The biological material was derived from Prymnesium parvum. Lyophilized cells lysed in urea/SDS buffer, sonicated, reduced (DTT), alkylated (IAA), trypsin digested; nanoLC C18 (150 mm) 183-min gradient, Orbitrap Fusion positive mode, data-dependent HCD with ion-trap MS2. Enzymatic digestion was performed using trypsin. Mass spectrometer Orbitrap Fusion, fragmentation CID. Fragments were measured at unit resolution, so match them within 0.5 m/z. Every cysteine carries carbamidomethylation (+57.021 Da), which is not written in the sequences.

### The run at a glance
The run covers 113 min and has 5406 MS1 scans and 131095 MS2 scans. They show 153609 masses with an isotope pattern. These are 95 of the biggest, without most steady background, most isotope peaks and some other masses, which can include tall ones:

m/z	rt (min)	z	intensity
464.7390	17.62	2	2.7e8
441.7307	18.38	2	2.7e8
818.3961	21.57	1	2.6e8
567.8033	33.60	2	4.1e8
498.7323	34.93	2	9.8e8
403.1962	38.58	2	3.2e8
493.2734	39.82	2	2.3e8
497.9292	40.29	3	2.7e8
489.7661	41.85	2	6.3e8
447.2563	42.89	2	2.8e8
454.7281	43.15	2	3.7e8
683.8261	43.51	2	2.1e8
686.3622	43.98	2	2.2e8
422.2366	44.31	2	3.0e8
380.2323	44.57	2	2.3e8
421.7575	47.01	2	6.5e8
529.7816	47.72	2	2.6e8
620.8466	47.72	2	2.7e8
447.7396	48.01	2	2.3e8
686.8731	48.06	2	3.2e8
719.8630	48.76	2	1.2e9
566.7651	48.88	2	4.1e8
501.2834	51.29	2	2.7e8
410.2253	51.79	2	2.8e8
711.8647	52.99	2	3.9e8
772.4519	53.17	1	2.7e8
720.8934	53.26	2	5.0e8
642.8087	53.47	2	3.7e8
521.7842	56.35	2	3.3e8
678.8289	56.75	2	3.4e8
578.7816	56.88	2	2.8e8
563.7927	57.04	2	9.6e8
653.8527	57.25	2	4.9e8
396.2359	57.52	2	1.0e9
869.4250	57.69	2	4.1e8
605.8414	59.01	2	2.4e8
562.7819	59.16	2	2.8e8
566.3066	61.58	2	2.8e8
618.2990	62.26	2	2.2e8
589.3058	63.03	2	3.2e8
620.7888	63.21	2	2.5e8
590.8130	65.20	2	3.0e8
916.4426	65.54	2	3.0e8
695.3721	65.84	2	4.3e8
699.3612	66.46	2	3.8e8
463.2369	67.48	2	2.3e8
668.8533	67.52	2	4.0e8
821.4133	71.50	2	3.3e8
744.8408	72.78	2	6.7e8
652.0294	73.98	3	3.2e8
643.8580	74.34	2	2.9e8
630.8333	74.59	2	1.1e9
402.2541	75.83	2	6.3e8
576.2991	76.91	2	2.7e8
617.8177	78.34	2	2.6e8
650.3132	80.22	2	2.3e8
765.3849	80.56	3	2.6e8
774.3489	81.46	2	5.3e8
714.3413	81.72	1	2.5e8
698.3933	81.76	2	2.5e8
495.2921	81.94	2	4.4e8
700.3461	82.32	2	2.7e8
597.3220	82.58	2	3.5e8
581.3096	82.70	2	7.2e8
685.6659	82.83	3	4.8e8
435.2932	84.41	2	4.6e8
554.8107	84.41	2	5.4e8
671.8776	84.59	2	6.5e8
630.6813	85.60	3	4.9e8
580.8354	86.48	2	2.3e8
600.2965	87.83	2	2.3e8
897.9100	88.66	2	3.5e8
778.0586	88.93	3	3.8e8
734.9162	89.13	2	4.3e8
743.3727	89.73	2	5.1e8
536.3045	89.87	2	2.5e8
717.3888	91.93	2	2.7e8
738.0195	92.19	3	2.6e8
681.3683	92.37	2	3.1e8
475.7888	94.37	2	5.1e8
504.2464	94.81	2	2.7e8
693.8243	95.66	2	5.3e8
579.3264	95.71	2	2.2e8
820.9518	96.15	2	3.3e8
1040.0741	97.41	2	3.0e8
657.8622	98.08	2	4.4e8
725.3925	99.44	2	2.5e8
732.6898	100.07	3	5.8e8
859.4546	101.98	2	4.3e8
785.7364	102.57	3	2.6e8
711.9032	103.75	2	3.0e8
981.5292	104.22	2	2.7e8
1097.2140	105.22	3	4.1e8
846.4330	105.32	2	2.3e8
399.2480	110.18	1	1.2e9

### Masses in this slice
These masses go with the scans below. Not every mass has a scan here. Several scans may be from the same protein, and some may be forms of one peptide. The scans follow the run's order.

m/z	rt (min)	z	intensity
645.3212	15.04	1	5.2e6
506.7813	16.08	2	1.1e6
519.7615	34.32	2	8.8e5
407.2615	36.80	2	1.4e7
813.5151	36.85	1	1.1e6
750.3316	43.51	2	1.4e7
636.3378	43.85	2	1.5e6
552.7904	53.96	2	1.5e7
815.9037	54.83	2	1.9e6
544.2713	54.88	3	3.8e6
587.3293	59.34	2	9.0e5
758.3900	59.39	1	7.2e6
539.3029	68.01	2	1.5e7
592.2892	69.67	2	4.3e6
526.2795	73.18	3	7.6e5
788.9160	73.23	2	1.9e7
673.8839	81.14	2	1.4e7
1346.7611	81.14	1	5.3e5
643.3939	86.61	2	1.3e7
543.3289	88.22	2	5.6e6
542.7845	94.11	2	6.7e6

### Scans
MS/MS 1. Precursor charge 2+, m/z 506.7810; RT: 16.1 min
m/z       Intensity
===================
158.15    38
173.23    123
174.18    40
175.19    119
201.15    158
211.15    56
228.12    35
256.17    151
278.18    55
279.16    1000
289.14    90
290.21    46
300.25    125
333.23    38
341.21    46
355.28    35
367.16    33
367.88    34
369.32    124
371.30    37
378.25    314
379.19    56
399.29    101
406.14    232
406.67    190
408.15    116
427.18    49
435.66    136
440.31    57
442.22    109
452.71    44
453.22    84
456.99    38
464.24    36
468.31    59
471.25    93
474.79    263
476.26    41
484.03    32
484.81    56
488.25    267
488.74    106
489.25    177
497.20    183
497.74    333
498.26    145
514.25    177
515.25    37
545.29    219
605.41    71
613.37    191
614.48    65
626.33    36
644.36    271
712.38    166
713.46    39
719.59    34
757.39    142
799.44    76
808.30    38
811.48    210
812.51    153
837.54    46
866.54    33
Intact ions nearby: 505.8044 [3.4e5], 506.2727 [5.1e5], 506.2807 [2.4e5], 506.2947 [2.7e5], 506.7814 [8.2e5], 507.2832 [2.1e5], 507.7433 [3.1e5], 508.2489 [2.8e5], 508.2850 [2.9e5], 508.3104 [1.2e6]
Marked peaks: y3 at 408.15, y4 at 545.29, y5 at 644.36, y6 at 757.39, y8^2+ at 471.25, b3 at 256.17, b4 at 369.32, b5 at 468.31, b6 at 605.41, b7 at 719.59, b8 at 866.54, y5-H2O at 626.33, a3 at 228.12, a5 at 440.31, parent-H2O^2+ at 497.74
Peptide: AALLVHNM[+15.9949]K
How sure: high
Alternative assignments: none

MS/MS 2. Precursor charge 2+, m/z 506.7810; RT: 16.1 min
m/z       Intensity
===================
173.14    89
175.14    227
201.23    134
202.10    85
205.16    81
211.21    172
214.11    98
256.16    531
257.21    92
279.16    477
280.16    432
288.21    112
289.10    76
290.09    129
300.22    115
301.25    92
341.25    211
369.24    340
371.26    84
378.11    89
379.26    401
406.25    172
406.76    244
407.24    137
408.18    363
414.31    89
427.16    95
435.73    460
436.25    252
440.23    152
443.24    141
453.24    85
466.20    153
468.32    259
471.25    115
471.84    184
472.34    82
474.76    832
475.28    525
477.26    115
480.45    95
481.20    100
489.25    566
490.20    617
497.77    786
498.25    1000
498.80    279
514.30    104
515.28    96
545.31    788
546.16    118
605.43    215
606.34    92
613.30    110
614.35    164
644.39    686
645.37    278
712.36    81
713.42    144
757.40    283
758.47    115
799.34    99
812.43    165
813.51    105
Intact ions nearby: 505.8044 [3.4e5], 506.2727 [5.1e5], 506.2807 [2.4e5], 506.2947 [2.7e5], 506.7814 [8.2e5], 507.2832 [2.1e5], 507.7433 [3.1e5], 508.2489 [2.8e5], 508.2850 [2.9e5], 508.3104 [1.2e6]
The same precursor as scan 1 and at about the same time. Recurring here: that scan's b4, b5, b6, y3, y4, y5, y6 and y8^2+.
Marked peaks: y3 at 408.18, y4 at 545.31, y5 at 644.39, y6 at 757.40, y6^2+ at 379.26, y7^2+ at 435.73, y8^2+ at 471.25, b3 at 256.16, b4 at 369.24, b5 at 468.32, b6 at 605.43, parent-H2O^2+ at 498.25, y4 isotope at 546.16, b6 isotope at 606.34, y5 isotope at 645.37, y6 isotope at 758.47
Peptide: AALLVHNM[+15.9949]K
How sure: high
Alternative assignments: none

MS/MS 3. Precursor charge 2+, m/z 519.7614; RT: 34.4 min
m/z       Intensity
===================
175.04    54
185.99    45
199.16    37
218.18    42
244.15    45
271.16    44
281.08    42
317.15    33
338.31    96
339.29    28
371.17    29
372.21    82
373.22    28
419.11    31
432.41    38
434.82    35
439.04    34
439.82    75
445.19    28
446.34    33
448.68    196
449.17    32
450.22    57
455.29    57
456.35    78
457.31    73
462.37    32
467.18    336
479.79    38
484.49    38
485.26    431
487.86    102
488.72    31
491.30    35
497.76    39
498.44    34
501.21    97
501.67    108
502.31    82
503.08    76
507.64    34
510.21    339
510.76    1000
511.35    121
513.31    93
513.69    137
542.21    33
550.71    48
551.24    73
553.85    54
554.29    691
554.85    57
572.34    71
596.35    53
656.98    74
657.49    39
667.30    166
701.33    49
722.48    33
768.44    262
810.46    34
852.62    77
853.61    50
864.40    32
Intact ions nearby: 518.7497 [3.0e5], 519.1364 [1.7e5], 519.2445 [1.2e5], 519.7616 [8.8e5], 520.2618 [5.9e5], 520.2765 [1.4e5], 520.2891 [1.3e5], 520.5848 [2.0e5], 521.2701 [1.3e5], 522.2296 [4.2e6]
Marked peaks: y2 at 338.31, y3 at 467.18, y4 at 554.29, y5 at 667.30, y6 at 768.44, y7^2+ at 448.68, b3 at 271.16, b4 at 372.21, b5 at 485.26, b6 at 572.34, b7 at 701.33, b8 at 864.40, y3-NH3 at 450.22, parent-H2O^2+ at 510.76, b4 isotope at 373.22
Peptide: AAQTLSEYR
How sure: high
Alternative assignments: none

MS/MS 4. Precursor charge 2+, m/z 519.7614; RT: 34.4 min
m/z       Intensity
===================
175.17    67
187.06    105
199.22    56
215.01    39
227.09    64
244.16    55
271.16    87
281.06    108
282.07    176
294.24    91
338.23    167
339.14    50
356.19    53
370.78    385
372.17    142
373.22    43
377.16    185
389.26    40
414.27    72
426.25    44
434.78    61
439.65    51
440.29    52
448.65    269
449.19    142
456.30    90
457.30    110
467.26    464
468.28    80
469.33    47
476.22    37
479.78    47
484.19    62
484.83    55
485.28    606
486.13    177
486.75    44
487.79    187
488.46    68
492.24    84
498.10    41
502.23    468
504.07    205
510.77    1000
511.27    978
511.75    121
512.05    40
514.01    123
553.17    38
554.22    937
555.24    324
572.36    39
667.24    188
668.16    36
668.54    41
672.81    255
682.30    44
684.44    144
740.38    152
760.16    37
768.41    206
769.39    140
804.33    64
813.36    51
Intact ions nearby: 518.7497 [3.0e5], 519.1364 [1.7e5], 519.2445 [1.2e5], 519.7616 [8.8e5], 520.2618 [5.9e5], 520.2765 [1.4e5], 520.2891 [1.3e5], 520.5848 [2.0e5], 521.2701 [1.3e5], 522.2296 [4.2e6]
The same precursor as scan 3 and at about the same time. Shared peaks include scan 3's b5, b6, y2, y3, y4, y5, y6 and y7^2+.
Marked peaks: y1 at 175.17, y2 at 338.23, y3 at 467.26, y4 at 554.22, y5 at 667.24, y6 at 768.41, y7^2+ at 448.65, b3 at 271.16, b4 at 372.17, b5 at 485.28, b6 at 572.36, a5 at 457.30, parent-H2O^2+ at 510.77, b4 isotope at 373.22, b5 isotope at 486.13, y4 isotope at 555.24, y5 isotope at 668.16
Peptide: AAQTLSEYR
How sure: high
Alternative assignments: none

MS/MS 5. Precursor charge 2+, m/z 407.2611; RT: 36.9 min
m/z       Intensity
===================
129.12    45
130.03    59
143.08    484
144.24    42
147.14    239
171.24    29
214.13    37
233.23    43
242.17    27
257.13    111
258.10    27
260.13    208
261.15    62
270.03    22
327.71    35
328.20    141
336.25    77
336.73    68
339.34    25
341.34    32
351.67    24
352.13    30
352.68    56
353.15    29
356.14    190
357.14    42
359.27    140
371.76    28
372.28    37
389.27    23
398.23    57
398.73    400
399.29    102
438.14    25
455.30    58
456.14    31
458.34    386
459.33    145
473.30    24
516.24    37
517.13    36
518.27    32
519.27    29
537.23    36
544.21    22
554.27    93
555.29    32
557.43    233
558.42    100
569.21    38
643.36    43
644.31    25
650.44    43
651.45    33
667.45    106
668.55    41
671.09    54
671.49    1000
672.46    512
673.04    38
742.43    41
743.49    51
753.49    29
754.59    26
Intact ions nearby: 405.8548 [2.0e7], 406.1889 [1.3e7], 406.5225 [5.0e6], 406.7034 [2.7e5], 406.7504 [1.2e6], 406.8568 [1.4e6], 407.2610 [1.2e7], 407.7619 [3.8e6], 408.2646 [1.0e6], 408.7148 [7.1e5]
Marked peaks: y1 at 147.14, y2 at 260.13, y3 at 359.27, y4 at 458.34, y5 at 557.43, y6 at 671.49, y7 at 742.43, b2 at 143.08, b3 at 257.13, b4 at 356.14, b5 at 455.30, b6 at 554.27, b7 at 667.45, y1-H2O at 129.12, y2-H2O at 242.17, b5-NH3 at 438.14, b6-NH3 at 537.23, b7-NH3 at 650.44, a4 at 328.20, parent-H2O^2+ at 398.73, b4 isotope at 357.14, y4 isotope at 459.33, b6 isotope at 555.29, y5 isotope at 558.42, b7 isotope at 668.55, y6 isotope at 672.46
Peptide: AANVVVLK
How sure: high
Alternative assignments: none

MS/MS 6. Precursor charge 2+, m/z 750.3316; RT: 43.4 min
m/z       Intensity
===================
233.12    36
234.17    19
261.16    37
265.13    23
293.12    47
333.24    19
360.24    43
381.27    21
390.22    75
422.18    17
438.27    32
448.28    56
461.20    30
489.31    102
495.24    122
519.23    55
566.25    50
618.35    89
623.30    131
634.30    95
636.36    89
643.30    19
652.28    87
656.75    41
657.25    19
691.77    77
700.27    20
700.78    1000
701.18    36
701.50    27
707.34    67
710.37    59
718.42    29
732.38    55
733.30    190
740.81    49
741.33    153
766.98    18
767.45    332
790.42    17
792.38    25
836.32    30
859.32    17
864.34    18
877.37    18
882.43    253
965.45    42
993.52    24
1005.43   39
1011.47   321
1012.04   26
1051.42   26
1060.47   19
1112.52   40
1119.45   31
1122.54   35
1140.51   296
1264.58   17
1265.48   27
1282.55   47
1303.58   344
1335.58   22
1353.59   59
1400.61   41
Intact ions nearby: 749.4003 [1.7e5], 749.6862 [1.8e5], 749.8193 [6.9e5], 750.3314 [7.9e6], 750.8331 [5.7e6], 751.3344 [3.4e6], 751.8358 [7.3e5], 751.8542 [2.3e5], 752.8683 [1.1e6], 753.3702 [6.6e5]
Marked peaks: y3 at 381.27, y4 at 438.27, y5 at 495.24, y6 at 566.25, y7 at 623.30, y8 at 710.37, y9 at 767.45, y10 at 882.43, y11 at 1011.47, y12 at 1140.51, y13 at 1303.58, y13^2+ at 652.28, y14 at 1400.61, y14^2+ at 700.78, b3 at 360.24, b4 at 489.31, b5 at 618.35, b6 at 733.30, b7 at 790.42, b8 at 877.37, b10 at 1005.43, b12 at 1119.45, b13 at 1282.55, b14 at 1353.59, y11-H2O at 993.52, y12-H2O at 1122.54, b8-H2O at 859.32, b13-H2O at 1264.58, b13-NH3 at 1265.48, b14-H2O at 1335.58, a4 at 461.20, parent-H2O^2+ at 741.33
Peptide: VPYEEDGSGAGGYAK
How sure: high
Alternative assignments: none

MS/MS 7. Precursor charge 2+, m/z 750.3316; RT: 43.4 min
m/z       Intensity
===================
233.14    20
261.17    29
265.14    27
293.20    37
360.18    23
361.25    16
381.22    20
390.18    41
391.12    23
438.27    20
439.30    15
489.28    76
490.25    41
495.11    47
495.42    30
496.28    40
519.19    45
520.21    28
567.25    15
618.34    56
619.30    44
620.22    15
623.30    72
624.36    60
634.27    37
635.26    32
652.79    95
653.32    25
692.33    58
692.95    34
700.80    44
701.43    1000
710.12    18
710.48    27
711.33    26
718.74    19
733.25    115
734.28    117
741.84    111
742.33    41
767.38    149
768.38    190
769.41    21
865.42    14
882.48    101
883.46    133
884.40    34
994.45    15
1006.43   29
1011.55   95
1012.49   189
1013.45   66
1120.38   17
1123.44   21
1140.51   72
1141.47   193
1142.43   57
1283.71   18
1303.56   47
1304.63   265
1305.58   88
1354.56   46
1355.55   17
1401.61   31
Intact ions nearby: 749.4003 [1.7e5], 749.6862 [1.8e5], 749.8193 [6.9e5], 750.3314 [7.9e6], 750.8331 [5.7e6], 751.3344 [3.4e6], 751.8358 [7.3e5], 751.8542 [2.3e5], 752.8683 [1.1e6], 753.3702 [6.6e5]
The same precursor as scan 6 and at about the same time. Recurring here: that scan's y7, y8, y9, y10, y11, y12, y13 and y14^2+.
Marked peaks: y3 at 381.22, y4 at 438.27, y5 at 495.42, y7 at 623.30, y8 at 710.48, y9 at 767.38, y10 at 882.48, y11 at 1011.55, y12 at 1140.51, y13 at 1303.56, y14^2+ at 700.80, b3 at 360.18, b4 at 489.28, b5 at 618.34, b6 at 733.25, y8-H2O at 692.33, y10-NH3 at 865.42, y11-NH3 at 994.45, y12-NH3 at 1123.44
Peptide: VPYEEDGSGAGGYAK
How sure: high
Alternative assignments: none

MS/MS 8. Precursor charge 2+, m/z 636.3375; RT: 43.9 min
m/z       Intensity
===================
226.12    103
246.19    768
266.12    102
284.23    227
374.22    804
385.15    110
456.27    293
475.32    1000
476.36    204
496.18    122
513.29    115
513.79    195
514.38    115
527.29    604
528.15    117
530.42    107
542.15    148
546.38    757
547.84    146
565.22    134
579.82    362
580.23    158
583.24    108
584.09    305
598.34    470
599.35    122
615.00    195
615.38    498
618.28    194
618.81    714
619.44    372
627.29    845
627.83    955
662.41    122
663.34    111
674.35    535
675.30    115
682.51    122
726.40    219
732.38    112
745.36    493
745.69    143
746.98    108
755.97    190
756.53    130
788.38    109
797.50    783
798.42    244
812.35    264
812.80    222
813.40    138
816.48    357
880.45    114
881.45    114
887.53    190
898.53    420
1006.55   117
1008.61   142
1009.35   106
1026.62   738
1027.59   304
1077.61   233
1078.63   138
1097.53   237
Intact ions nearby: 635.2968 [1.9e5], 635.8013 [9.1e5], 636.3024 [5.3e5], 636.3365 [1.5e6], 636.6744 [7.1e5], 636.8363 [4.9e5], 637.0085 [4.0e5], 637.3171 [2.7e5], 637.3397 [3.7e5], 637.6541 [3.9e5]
Marked peaks: y2 at 246.19, y3 at 374.22, y4 at 475.32, y5 at 546.38, y6 at 674.35, y7 at 745.36, y8 at 816.48, y9 at 887.53, b4 at 385.15, b5 at 456.27, b6 at 527.29, b7 at 598.34, b8 at 726.40, b9 at 797.50, b10 at 898.53, b11 at 1026.62, b12 at 1097.53, b10-H2O at 880.45, b10-NH3 at 881.45, b11-H2O at 1008.61, parent-H2O^2+ at 627.83, y4 isotope at 476.36, b6 isotope at 528.15, b7 isotope at 599.35, y6 isotope at 675.30, b11 isotope at 1027.59
Peptide: AALEAAAQATQAR
How sure: high
Alternative assignments: none

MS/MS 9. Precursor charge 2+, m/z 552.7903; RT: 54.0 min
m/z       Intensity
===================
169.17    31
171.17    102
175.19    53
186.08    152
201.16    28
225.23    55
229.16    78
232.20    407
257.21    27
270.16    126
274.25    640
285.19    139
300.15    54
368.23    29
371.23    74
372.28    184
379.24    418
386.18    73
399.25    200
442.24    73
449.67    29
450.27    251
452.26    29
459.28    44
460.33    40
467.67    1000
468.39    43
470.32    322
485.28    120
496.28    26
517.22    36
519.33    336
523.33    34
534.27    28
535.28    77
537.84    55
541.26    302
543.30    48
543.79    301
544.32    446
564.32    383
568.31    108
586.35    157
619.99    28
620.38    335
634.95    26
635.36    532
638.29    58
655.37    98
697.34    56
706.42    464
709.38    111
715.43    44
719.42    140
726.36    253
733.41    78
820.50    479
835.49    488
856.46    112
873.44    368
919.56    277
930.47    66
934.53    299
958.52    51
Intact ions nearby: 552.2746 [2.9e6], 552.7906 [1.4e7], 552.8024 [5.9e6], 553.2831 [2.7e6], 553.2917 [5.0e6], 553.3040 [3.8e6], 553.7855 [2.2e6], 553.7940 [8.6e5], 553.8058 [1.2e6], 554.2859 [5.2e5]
Marked peaks: y1 at 175.19, y2 at 232.20, y3 at 379.24, y4 at 450.27, y5 at 564.32, y6 at 635.36, y7 at 706.42, y8 at 835.49, y9 at 934.53, y9^2+ at 467.67, b2 at 171.17, b3 at 270.16, b4 at 399.25, b5 at 470.32, b6 at 541.26, b7 at 655.37, b8 at 726.36, b9 at 873.44, b10 at 930.47, b5-H2O at 452.26, b6-H2O at 523.33, b7-NH3 at 638.29, b8-NH3 at 709.38, b9-NH3 at 856.46, a4 at 371.23, parent-H2O^2+ at 543.79
Peptide: AVVEAANAFGR
How sure: high
Alternative assignments: none

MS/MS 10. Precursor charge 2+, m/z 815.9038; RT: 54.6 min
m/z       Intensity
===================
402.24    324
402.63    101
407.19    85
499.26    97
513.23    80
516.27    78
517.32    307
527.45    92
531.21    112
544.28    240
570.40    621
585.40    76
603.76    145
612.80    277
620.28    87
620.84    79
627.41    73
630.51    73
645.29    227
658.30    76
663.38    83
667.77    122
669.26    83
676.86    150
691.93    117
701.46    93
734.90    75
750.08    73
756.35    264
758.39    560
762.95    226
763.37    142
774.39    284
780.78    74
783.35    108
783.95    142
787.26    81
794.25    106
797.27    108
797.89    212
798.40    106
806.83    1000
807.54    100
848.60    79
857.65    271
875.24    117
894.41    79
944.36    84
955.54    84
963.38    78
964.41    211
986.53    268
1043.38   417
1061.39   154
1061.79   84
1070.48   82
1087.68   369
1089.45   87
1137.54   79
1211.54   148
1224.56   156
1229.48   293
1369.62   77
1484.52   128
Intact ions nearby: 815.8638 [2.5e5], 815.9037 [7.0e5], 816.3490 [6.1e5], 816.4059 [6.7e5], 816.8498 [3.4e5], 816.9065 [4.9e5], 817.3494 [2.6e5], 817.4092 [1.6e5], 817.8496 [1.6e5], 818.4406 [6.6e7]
Marked peaks: y4 at 402.24, y6 at 570.40, y7 at 669.26, y9 at 857.65, y10 at 986.53, y11 at 1087.68, y12 at 1224.56, y12^2+ at 612.80, y14^2+ at 676.86, y15^2+ at 758.39, b4 at 407.19, b5 at 544.28, b6 at 645.29, b7 at 774.39, b8 at 875.24, b10 at 1061.39, b12 at 1229.48, b15 at 1484.52, y11-NH3 at 1070.48, b6-H2O at 627.41, b9-H2O at 944.36, b10-H2O at 1043.38, b12-H2O at 1211.54, a5 at 516.27, b7-H2O or y8 at 756.35, parent-H2O^2+ at 806.83
Peptide: DYGAHTETSVPALAAK
How sure: high
Alternative assignments: none

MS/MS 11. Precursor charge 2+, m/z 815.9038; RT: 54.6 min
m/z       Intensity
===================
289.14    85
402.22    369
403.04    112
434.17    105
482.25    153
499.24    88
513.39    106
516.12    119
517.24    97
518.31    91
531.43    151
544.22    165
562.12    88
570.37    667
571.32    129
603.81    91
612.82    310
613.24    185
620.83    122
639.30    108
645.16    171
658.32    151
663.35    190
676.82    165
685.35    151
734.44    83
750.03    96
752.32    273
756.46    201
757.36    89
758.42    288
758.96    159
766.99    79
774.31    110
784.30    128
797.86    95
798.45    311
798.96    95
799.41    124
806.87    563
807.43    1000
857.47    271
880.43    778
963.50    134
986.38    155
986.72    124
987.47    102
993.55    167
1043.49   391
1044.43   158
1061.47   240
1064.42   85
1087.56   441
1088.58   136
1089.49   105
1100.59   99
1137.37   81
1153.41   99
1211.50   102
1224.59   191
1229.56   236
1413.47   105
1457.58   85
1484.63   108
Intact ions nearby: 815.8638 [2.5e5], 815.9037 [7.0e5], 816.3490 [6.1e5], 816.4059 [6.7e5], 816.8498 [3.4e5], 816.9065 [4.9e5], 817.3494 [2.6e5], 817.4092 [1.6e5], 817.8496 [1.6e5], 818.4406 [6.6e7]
Same precursor as scan 10 and at about the same time. The peaks in common include that scan's y6, y9, y10, y11, y12, y12^2+, y14^2+ and y15^2+.
Marked peaks: y3 at 289.14, y4 at 402.22, y6 at 570.37, y8 at 756.46, y9 at 857.47, y10 at 986.38, y11 at 1087.56, y12 at 1224.59, y12^2+ at 612.82, y14^2+ at 676.82, y15^2+ at 758.42, b5 at 544.22, b6 at 645.16, b7 at 774.31, b10 at 1061.47, b12 at 1229.56, b15 at 1484.63, b10-H2O at 1043.49, b12-H2O at 1211.50, a5 at 516.12, parent-H2O^2+ at 806.87, y4 isotope at 403.04, y6 isotope at 571.32, y8 isotope at 757.36, b10-H2O isotope at 1044.43, y11 isotope at 1088.58
Peptide: DYGAHTETSVPALAAK
How sure: high
Alternative assignments: none

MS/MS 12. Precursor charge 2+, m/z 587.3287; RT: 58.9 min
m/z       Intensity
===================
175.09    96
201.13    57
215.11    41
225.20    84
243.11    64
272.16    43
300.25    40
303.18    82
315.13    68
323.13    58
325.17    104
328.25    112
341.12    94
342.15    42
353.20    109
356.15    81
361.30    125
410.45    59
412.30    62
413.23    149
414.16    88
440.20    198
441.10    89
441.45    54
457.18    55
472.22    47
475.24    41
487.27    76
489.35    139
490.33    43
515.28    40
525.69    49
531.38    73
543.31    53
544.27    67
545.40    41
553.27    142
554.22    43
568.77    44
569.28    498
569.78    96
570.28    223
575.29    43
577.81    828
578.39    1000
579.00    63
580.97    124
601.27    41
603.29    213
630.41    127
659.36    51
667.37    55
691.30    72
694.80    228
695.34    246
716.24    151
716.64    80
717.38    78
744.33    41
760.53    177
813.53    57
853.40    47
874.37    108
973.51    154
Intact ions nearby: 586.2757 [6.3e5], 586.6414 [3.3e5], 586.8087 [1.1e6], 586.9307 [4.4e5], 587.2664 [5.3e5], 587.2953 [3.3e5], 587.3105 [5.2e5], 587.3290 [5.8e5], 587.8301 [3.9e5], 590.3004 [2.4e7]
Marked peaks: y1 at 175.09, y3 at 361.30, y5 at 531.38, y6 at 659.36, y7 at 760.53, y9 at 973.51, b2 at 201.13, b3 at 315.13, b5 at 515.28, b8 at 813.53, parent-H2O^2+ at 578.39
Peptide: TVNVTQGLSVR
How sure: high
Alternative assignments: none

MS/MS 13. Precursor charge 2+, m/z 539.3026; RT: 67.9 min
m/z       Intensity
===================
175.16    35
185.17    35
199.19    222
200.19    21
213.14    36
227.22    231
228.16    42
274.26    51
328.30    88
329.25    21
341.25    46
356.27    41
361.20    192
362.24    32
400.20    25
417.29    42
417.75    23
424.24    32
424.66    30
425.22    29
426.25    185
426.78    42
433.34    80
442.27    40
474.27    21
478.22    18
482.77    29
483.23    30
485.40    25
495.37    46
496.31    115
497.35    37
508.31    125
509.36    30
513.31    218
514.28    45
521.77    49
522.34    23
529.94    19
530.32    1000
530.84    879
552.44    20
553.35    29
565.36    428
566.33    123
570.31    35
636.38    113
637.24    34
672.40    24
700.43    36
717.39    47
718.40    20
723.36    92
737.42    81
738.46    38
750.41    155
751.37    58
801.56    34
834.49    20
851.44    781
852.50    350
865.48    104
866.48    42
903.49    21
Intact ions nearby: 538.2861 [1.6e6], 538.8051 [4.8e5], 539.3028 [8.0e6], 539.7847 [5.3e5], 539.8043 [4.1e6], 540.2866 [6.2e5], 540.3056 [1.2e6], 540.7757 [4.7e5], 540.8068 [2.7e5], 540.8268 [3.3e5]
Marked peaks: y1 at 175.16, y2 at 274.26, y3 at 361.20, y4 at 508.31, y5 at 565.36, y6 at 636.38, y7 at 750.41, y8 at 851.44, y8^2+ at 426.25, y9^2+ at 482.77, b2 at 227.22, b3 at 328.30, b4 at 442.27, b5 at 513.31, b6 at 570.31, b7 at 717.39, b9 at 903.49, y8-NH3 at 834.49, b4-H2O at 424.24, b5-H2O at 495.37, b5-NH3 at 496.31, b6-NH3 at 553.35, b7-NH3 at 700.43, a2 at 199.19, parent-H2O^2+ at 530.32, y3 isotope at 362.24, b5-NH3 isotope at 497.35, y4 isotope at 509.36, b5 isotope at 514.28, y5 isotope at 566.33, y6 isotope at 637.24, b7 isotope at 718.40, y7 isotope at 751.37, y8 isotope at 852.50
Peptide: LLTNAGFSVR
How sure: high
Alternative assignments: none

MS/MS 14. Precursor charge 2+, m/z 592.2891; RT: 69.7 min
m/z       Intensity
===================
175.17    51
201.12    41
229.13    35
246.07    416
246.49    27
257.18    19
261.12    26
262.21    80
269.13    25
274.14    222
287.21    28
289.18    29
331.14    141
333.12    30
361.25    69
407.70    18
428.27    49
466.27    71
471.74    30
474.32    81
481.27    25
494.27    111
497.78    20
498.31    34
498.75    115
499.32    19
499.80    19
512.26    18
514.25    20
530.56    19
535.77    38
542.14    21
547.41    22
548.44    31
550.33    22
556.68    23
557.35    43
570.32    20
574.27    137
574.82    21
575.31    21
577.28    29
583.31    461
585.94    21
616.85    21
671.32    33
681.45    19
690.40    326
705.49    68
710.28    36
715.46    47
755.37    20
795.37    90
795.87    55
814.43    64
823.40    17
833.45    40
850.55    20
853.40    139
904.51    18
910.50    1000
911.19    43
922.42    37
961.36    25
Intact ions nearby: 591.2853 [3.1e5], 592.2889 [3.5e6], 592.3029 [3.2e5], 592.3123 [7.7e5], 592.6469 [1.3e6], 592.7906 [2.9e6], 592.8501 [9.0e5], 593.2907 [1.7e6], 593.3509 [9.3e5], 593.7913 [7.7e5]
Marked peaks: y1 at 175.17, y2 at 262.21, y3 at 361.25, y4 at 474.32, y6 at 690.40, y7 at 853.40, y8 at 910.50, b2 at 274.14, b3 at 331.14, b4 at 494.27, b6 at 710.28, b7 at 823.40, b8 at 922.42, b5-H2O at 577.28, a2 at 246.07, a4 at 466.27, a7 at 795.37, parent-H2O^2+ at 583.31
Peptide: CIGYTDLVSR
How sure: high
Alternative assignments: none

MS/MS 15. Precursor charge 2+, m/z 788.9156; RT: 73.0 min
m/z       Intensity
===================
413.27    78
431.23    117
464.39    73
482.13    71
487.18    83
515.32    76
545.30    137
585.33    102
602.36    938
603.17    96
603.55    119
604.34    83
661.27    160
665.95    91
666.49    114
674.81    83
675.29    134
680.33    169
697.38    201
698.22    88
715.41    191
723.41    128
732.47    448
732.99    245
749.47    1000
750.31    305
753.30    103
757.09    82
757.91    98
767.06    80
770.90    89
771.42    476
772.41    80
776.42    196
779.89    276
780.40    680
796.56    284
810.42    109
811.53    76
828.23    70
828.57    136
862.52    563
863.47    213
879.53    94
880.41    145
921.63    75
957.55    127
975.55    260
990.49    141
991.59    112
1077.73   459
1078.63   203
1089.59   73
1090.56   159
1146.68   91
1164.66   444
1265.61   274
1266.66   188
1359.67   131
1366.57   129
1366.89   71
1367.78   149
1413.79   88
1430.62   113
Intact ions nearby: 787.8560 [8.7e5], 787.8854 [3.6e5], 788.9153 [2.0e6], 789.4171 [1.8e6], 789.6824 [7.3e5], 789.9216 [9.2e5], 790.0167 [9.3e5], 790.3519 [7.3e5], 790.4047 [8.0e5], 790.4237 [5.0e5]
Marked peaks: y4 at 431.23, y5 at 545.30, y6 at 602.36, y7 at 749.47, y8 at 862.52, y9 at 990.49, y10 at 1077.73, y11 at 1164.66, y12 at 1265.61, y13 at 1366.89, y14^2+ at 732.47, b7 at 715.41, b8 at 828.57, b9 at 975.55, b11 at 1146.68, b13 at 1359.67, b14 at 1430.62, y6-NH3 at 585.33, b7-H2O at 697.38, b8-H2O at 810.42, b9-H2O at 957.55, b14-NH3 at 1413.79, parent-H2O^2+ at 780.40, y6 isotope at 603.17, b7-H2O isotope at 698.22, y7 isotope at 750.31, y8 isotope at 863.47, y9 isotope at 991.59, y10 isotope at 1078.63, y12 isotope at 1266.66
Peptide: LPTTSSQLFGNNVAK
How sure: high
Alternative assignments: none

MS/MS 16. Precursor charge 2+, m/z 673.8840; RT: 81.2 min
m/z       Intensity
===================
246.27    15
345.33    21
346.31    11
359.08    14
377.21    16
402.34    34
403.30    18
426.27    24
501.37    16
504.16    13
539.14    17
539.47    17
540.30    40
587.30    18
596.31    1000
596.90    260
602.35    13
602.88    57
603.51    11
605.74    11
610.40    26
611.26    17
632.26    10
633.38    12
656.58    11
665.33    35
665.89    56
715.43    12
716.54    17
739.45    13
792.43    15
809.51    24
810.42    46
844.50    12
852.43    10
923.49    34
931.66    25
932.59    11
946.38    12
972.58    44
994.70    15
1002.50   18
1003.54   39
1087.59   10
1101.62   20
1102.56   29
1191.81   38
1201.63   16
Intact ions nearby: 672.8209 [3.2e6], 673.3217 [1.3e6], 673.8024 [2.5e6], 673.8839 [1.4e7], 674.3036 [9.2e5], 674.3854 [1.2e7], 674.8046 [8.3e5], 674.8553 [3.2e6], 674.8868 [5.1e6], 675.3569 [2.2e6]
Marked peaks: y2 at 246.27, y3 at 345.33, y4 at 402.34, y11^2+ at 596.31
Peptide: GVPYSQLTVGVVK
How sure: high
Alternative assignments: none

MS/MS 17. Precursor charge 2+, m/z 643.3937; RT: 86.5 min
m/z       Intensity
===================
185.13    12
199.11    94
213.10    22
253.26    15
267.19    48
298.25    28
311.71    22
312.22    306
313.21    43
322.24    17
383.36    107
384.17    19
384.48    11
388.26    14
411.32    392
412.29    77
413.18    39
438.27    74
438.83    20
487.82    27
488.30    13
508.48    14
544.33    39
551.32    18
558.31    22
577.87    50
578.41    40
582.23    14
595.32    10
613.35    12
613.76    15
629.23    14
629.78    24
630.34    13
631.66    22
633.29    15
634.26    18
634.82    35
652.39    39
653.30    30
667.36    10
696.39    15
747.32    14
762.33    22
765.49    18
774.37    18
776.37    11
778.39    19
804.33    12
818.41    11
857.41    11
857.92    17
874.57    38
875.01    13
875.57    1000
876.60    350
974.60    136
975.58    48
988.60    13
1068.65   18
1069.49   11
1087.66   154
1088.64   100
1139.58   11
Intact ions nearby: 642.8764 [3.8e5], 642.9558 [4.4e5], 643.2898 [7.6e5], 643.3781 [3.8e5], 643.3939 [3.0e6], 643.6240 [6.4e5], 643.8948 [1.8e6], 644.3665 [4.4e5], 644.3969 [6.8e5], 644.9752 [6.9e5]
Marked peaks: y6 at 558.31, y9 at 875.57, y9^2+ at 438.27, y10 at 974.60, y10^2+ at 487.82, y11 at 1087.66, y11^2+ at 544.33, b2 at 199.11, b3 at 312.22, b4 at 411.32, a4 at 383.36, b4 isotope at 412.29, y9 isotope at 876.60, y10 isotope at 975.58, y11 isotope at 1088.64
Peptide: VVIVPGYGLAVAK
How sure: high
Alternative assignments: none

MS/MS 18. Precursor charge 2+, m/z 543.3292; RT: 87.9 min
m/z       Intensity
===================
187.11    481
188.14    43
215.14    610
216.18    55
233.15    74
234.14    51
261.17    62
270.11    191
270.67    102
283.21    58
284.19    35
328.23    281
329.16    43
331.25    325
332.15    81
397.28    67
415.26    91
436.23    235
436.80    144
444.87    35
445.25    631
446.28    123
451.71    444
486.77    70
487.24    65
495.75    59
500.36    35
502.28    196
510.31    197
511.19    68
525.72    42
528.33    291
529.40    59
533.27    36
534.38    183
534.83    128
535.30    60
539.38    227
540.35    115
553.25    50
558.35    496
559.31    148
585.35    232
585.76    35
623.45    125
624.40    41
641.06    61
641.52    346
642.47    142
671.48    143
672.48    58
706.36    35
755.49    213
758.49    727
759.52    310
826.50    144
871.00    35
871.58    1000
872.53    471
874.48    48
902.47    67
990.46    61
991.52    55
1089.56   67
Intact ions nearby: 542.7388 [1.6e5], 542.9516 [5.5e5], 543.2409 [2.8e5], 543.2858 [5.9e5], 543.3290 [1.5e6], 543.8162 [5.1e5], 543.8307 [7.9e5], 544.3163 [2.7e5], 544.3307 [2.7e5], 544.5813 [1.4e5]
Marked peaks: y2 at 234.14, y3 at 331.25, y4 at 445.25, y5 at 558.35, y6 at 671.48, y7 at 758.49, y8 at 871.58, y8^2+ at 436.23, b2 at 215.14, b3 at 328.23, b4 at 415.26, b5 at 528.33, b6 at 641.52, b7 at 755.49, y5-H2O^2+ at 270.67, b4-H2O at 397.28, b5-H2O at 510.31, b6-H2O at 623.45, a2 at 187.11, a5 at 500.36, parent-H2O^2+ at 534.38, y4 isotope at 446.28, b5-H2O isotope at 511.19, b5 isotope at 529.40, y5 isotope at 559.31, b6-H2O isotope at 624.40, b6 isotope at 642.47, y6 isotope at 672.48, y7 isotope at 759.52, y8 isotope at 872.53
Peptide: TLISLLNPSK
How sure: high
Alternative assignments: none

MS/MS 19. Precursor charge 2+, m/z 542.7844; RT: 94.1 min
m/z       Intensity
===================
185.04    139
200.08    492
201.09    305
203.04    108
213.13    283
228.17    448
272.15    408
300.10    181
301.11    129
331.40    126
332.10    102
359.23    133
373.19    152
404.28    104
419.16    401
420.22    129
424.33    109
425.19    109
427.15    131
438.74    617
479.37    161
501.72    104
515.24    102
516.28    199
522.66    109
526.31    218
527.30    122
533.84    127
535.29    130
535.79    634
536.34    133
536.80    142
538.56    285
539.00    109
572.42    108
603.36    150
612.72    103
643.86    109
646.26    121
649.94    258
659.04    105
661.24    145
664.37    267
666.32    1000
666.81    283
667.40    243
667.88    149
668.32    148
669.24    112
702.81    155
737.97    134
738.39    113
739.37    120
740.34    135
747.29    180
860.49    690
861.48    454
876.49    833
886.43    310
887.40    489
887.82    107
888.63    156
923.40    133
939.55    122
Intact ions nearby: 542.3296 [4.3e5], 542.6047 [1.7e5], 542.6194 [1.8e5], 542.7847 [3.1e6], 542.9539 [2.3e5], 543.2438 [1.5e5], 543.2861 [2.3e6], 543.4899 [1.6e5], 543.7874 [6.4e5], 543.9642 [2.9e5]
Marked peaks: none
Peptide: unknown

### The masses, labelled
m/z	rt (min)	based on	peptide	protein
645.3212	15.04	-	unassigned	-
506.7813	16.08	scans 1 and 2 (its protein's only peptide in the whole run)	AALLVHNM[+15.9949]K	Clathrin light chain (A0AB34ISI7) (rests on one peptide)
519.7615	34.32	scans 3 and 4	AAQTLSEYR	Calponin-homology (CH) domain-containing protein (A0AB34K6B8)
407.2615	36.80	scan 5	AANVVVLK	NAD(P) transhydrogenase, mitochondrial (A0AB34K939)
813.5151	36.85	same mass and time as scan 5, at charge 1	AANVVVLK	NAD(P) transhydrogenase, mitochondrial (A0AB34K939)
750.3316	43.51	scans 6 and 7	VPYEEDGSGAGGYAK	NAD(P) transhydrogenase, mitochondrial (A0AB34K939)
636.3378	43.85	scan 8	AALEAAAQATQAR	Calponin-homology (CH) domain-containing protein (A0AB34K6B8)
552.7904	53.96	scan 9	AVVEAANAFGR	NAD(P) transhydrogenase, mitochondrial (A0AB34K939)
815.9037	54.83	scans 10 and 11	DYGAHTETSVPALAAK	NAD(P) transhydrogenase, mitochondrial (A0AB34K939)
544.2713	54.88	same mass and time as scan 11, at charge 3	DYGAHTETSVPALAAK	NAD(P) transhydrogenase, mitochondrial (A0AB34K939)
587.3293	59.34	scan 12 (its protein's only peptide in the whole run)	TVNVTQGLSVR	Uncharacterized protein (A0AB34IV15) (rests on one peptide)
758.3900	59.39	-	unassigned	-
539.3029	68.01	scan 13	LLTNAGFSVR	NAD(P) transhydrogenase, mitochondrial (A0AB34K939)
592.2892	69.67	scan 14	CIGYTDLVSR	NAD(P) transhydrogenase, mitochondrial (A0AB34K939)
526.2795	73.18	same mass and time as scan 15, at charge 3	LPTTSSQLFGNNVAK	NAD(P) transhydrogenase, mitochondrial (A0AB34K939)
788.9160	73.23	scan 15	LPTTSSQLFGNNVAK	NAD(P) transhydrogenase, mitochondrial (A0AB34K939)
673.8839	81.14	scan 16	GVPYSQLTVGVVK	NAD(P) transhydrogenase, mitochondrial (A0AB34K939)
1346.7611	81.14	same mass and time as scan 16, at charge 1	GVPYSQLTVGVVK	NAD(P) transhydrogenase, mitochondrial (A0AB34K939)
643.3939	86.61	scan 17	VVIVPGYGLAVAK	NAD(P) transhydrogenase, mitochondrial (A0AB34K939)
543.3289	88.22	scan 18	TLISLLNPSK	NAD(P) transhydrogenase, mitochondrial (A0AB34K939)
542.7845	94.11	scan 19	unassigned	-

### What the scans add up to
- Scans 3, 4 and 8: 2 peptides of Calponin-homology (CH) domain-containing protein (AB1Y20_000611, A0AB34K6B8). These scans cover residues 103-111 and 244-256 of its 399 residues.
- Scans 5, 6, 7, 9, 10, 11, 13, 14, 15, 16, 17 and 18: 10 peptides of NAD(P) transhydrogenase, mitochondrial (AB1Y20_001722, A0AB34K939). These scans cover residues 72-84, 102-111, 165-174, 219-229, 292-306, 387-411, 913-928, 935-947 and 1043-1050 of its 1094 residues.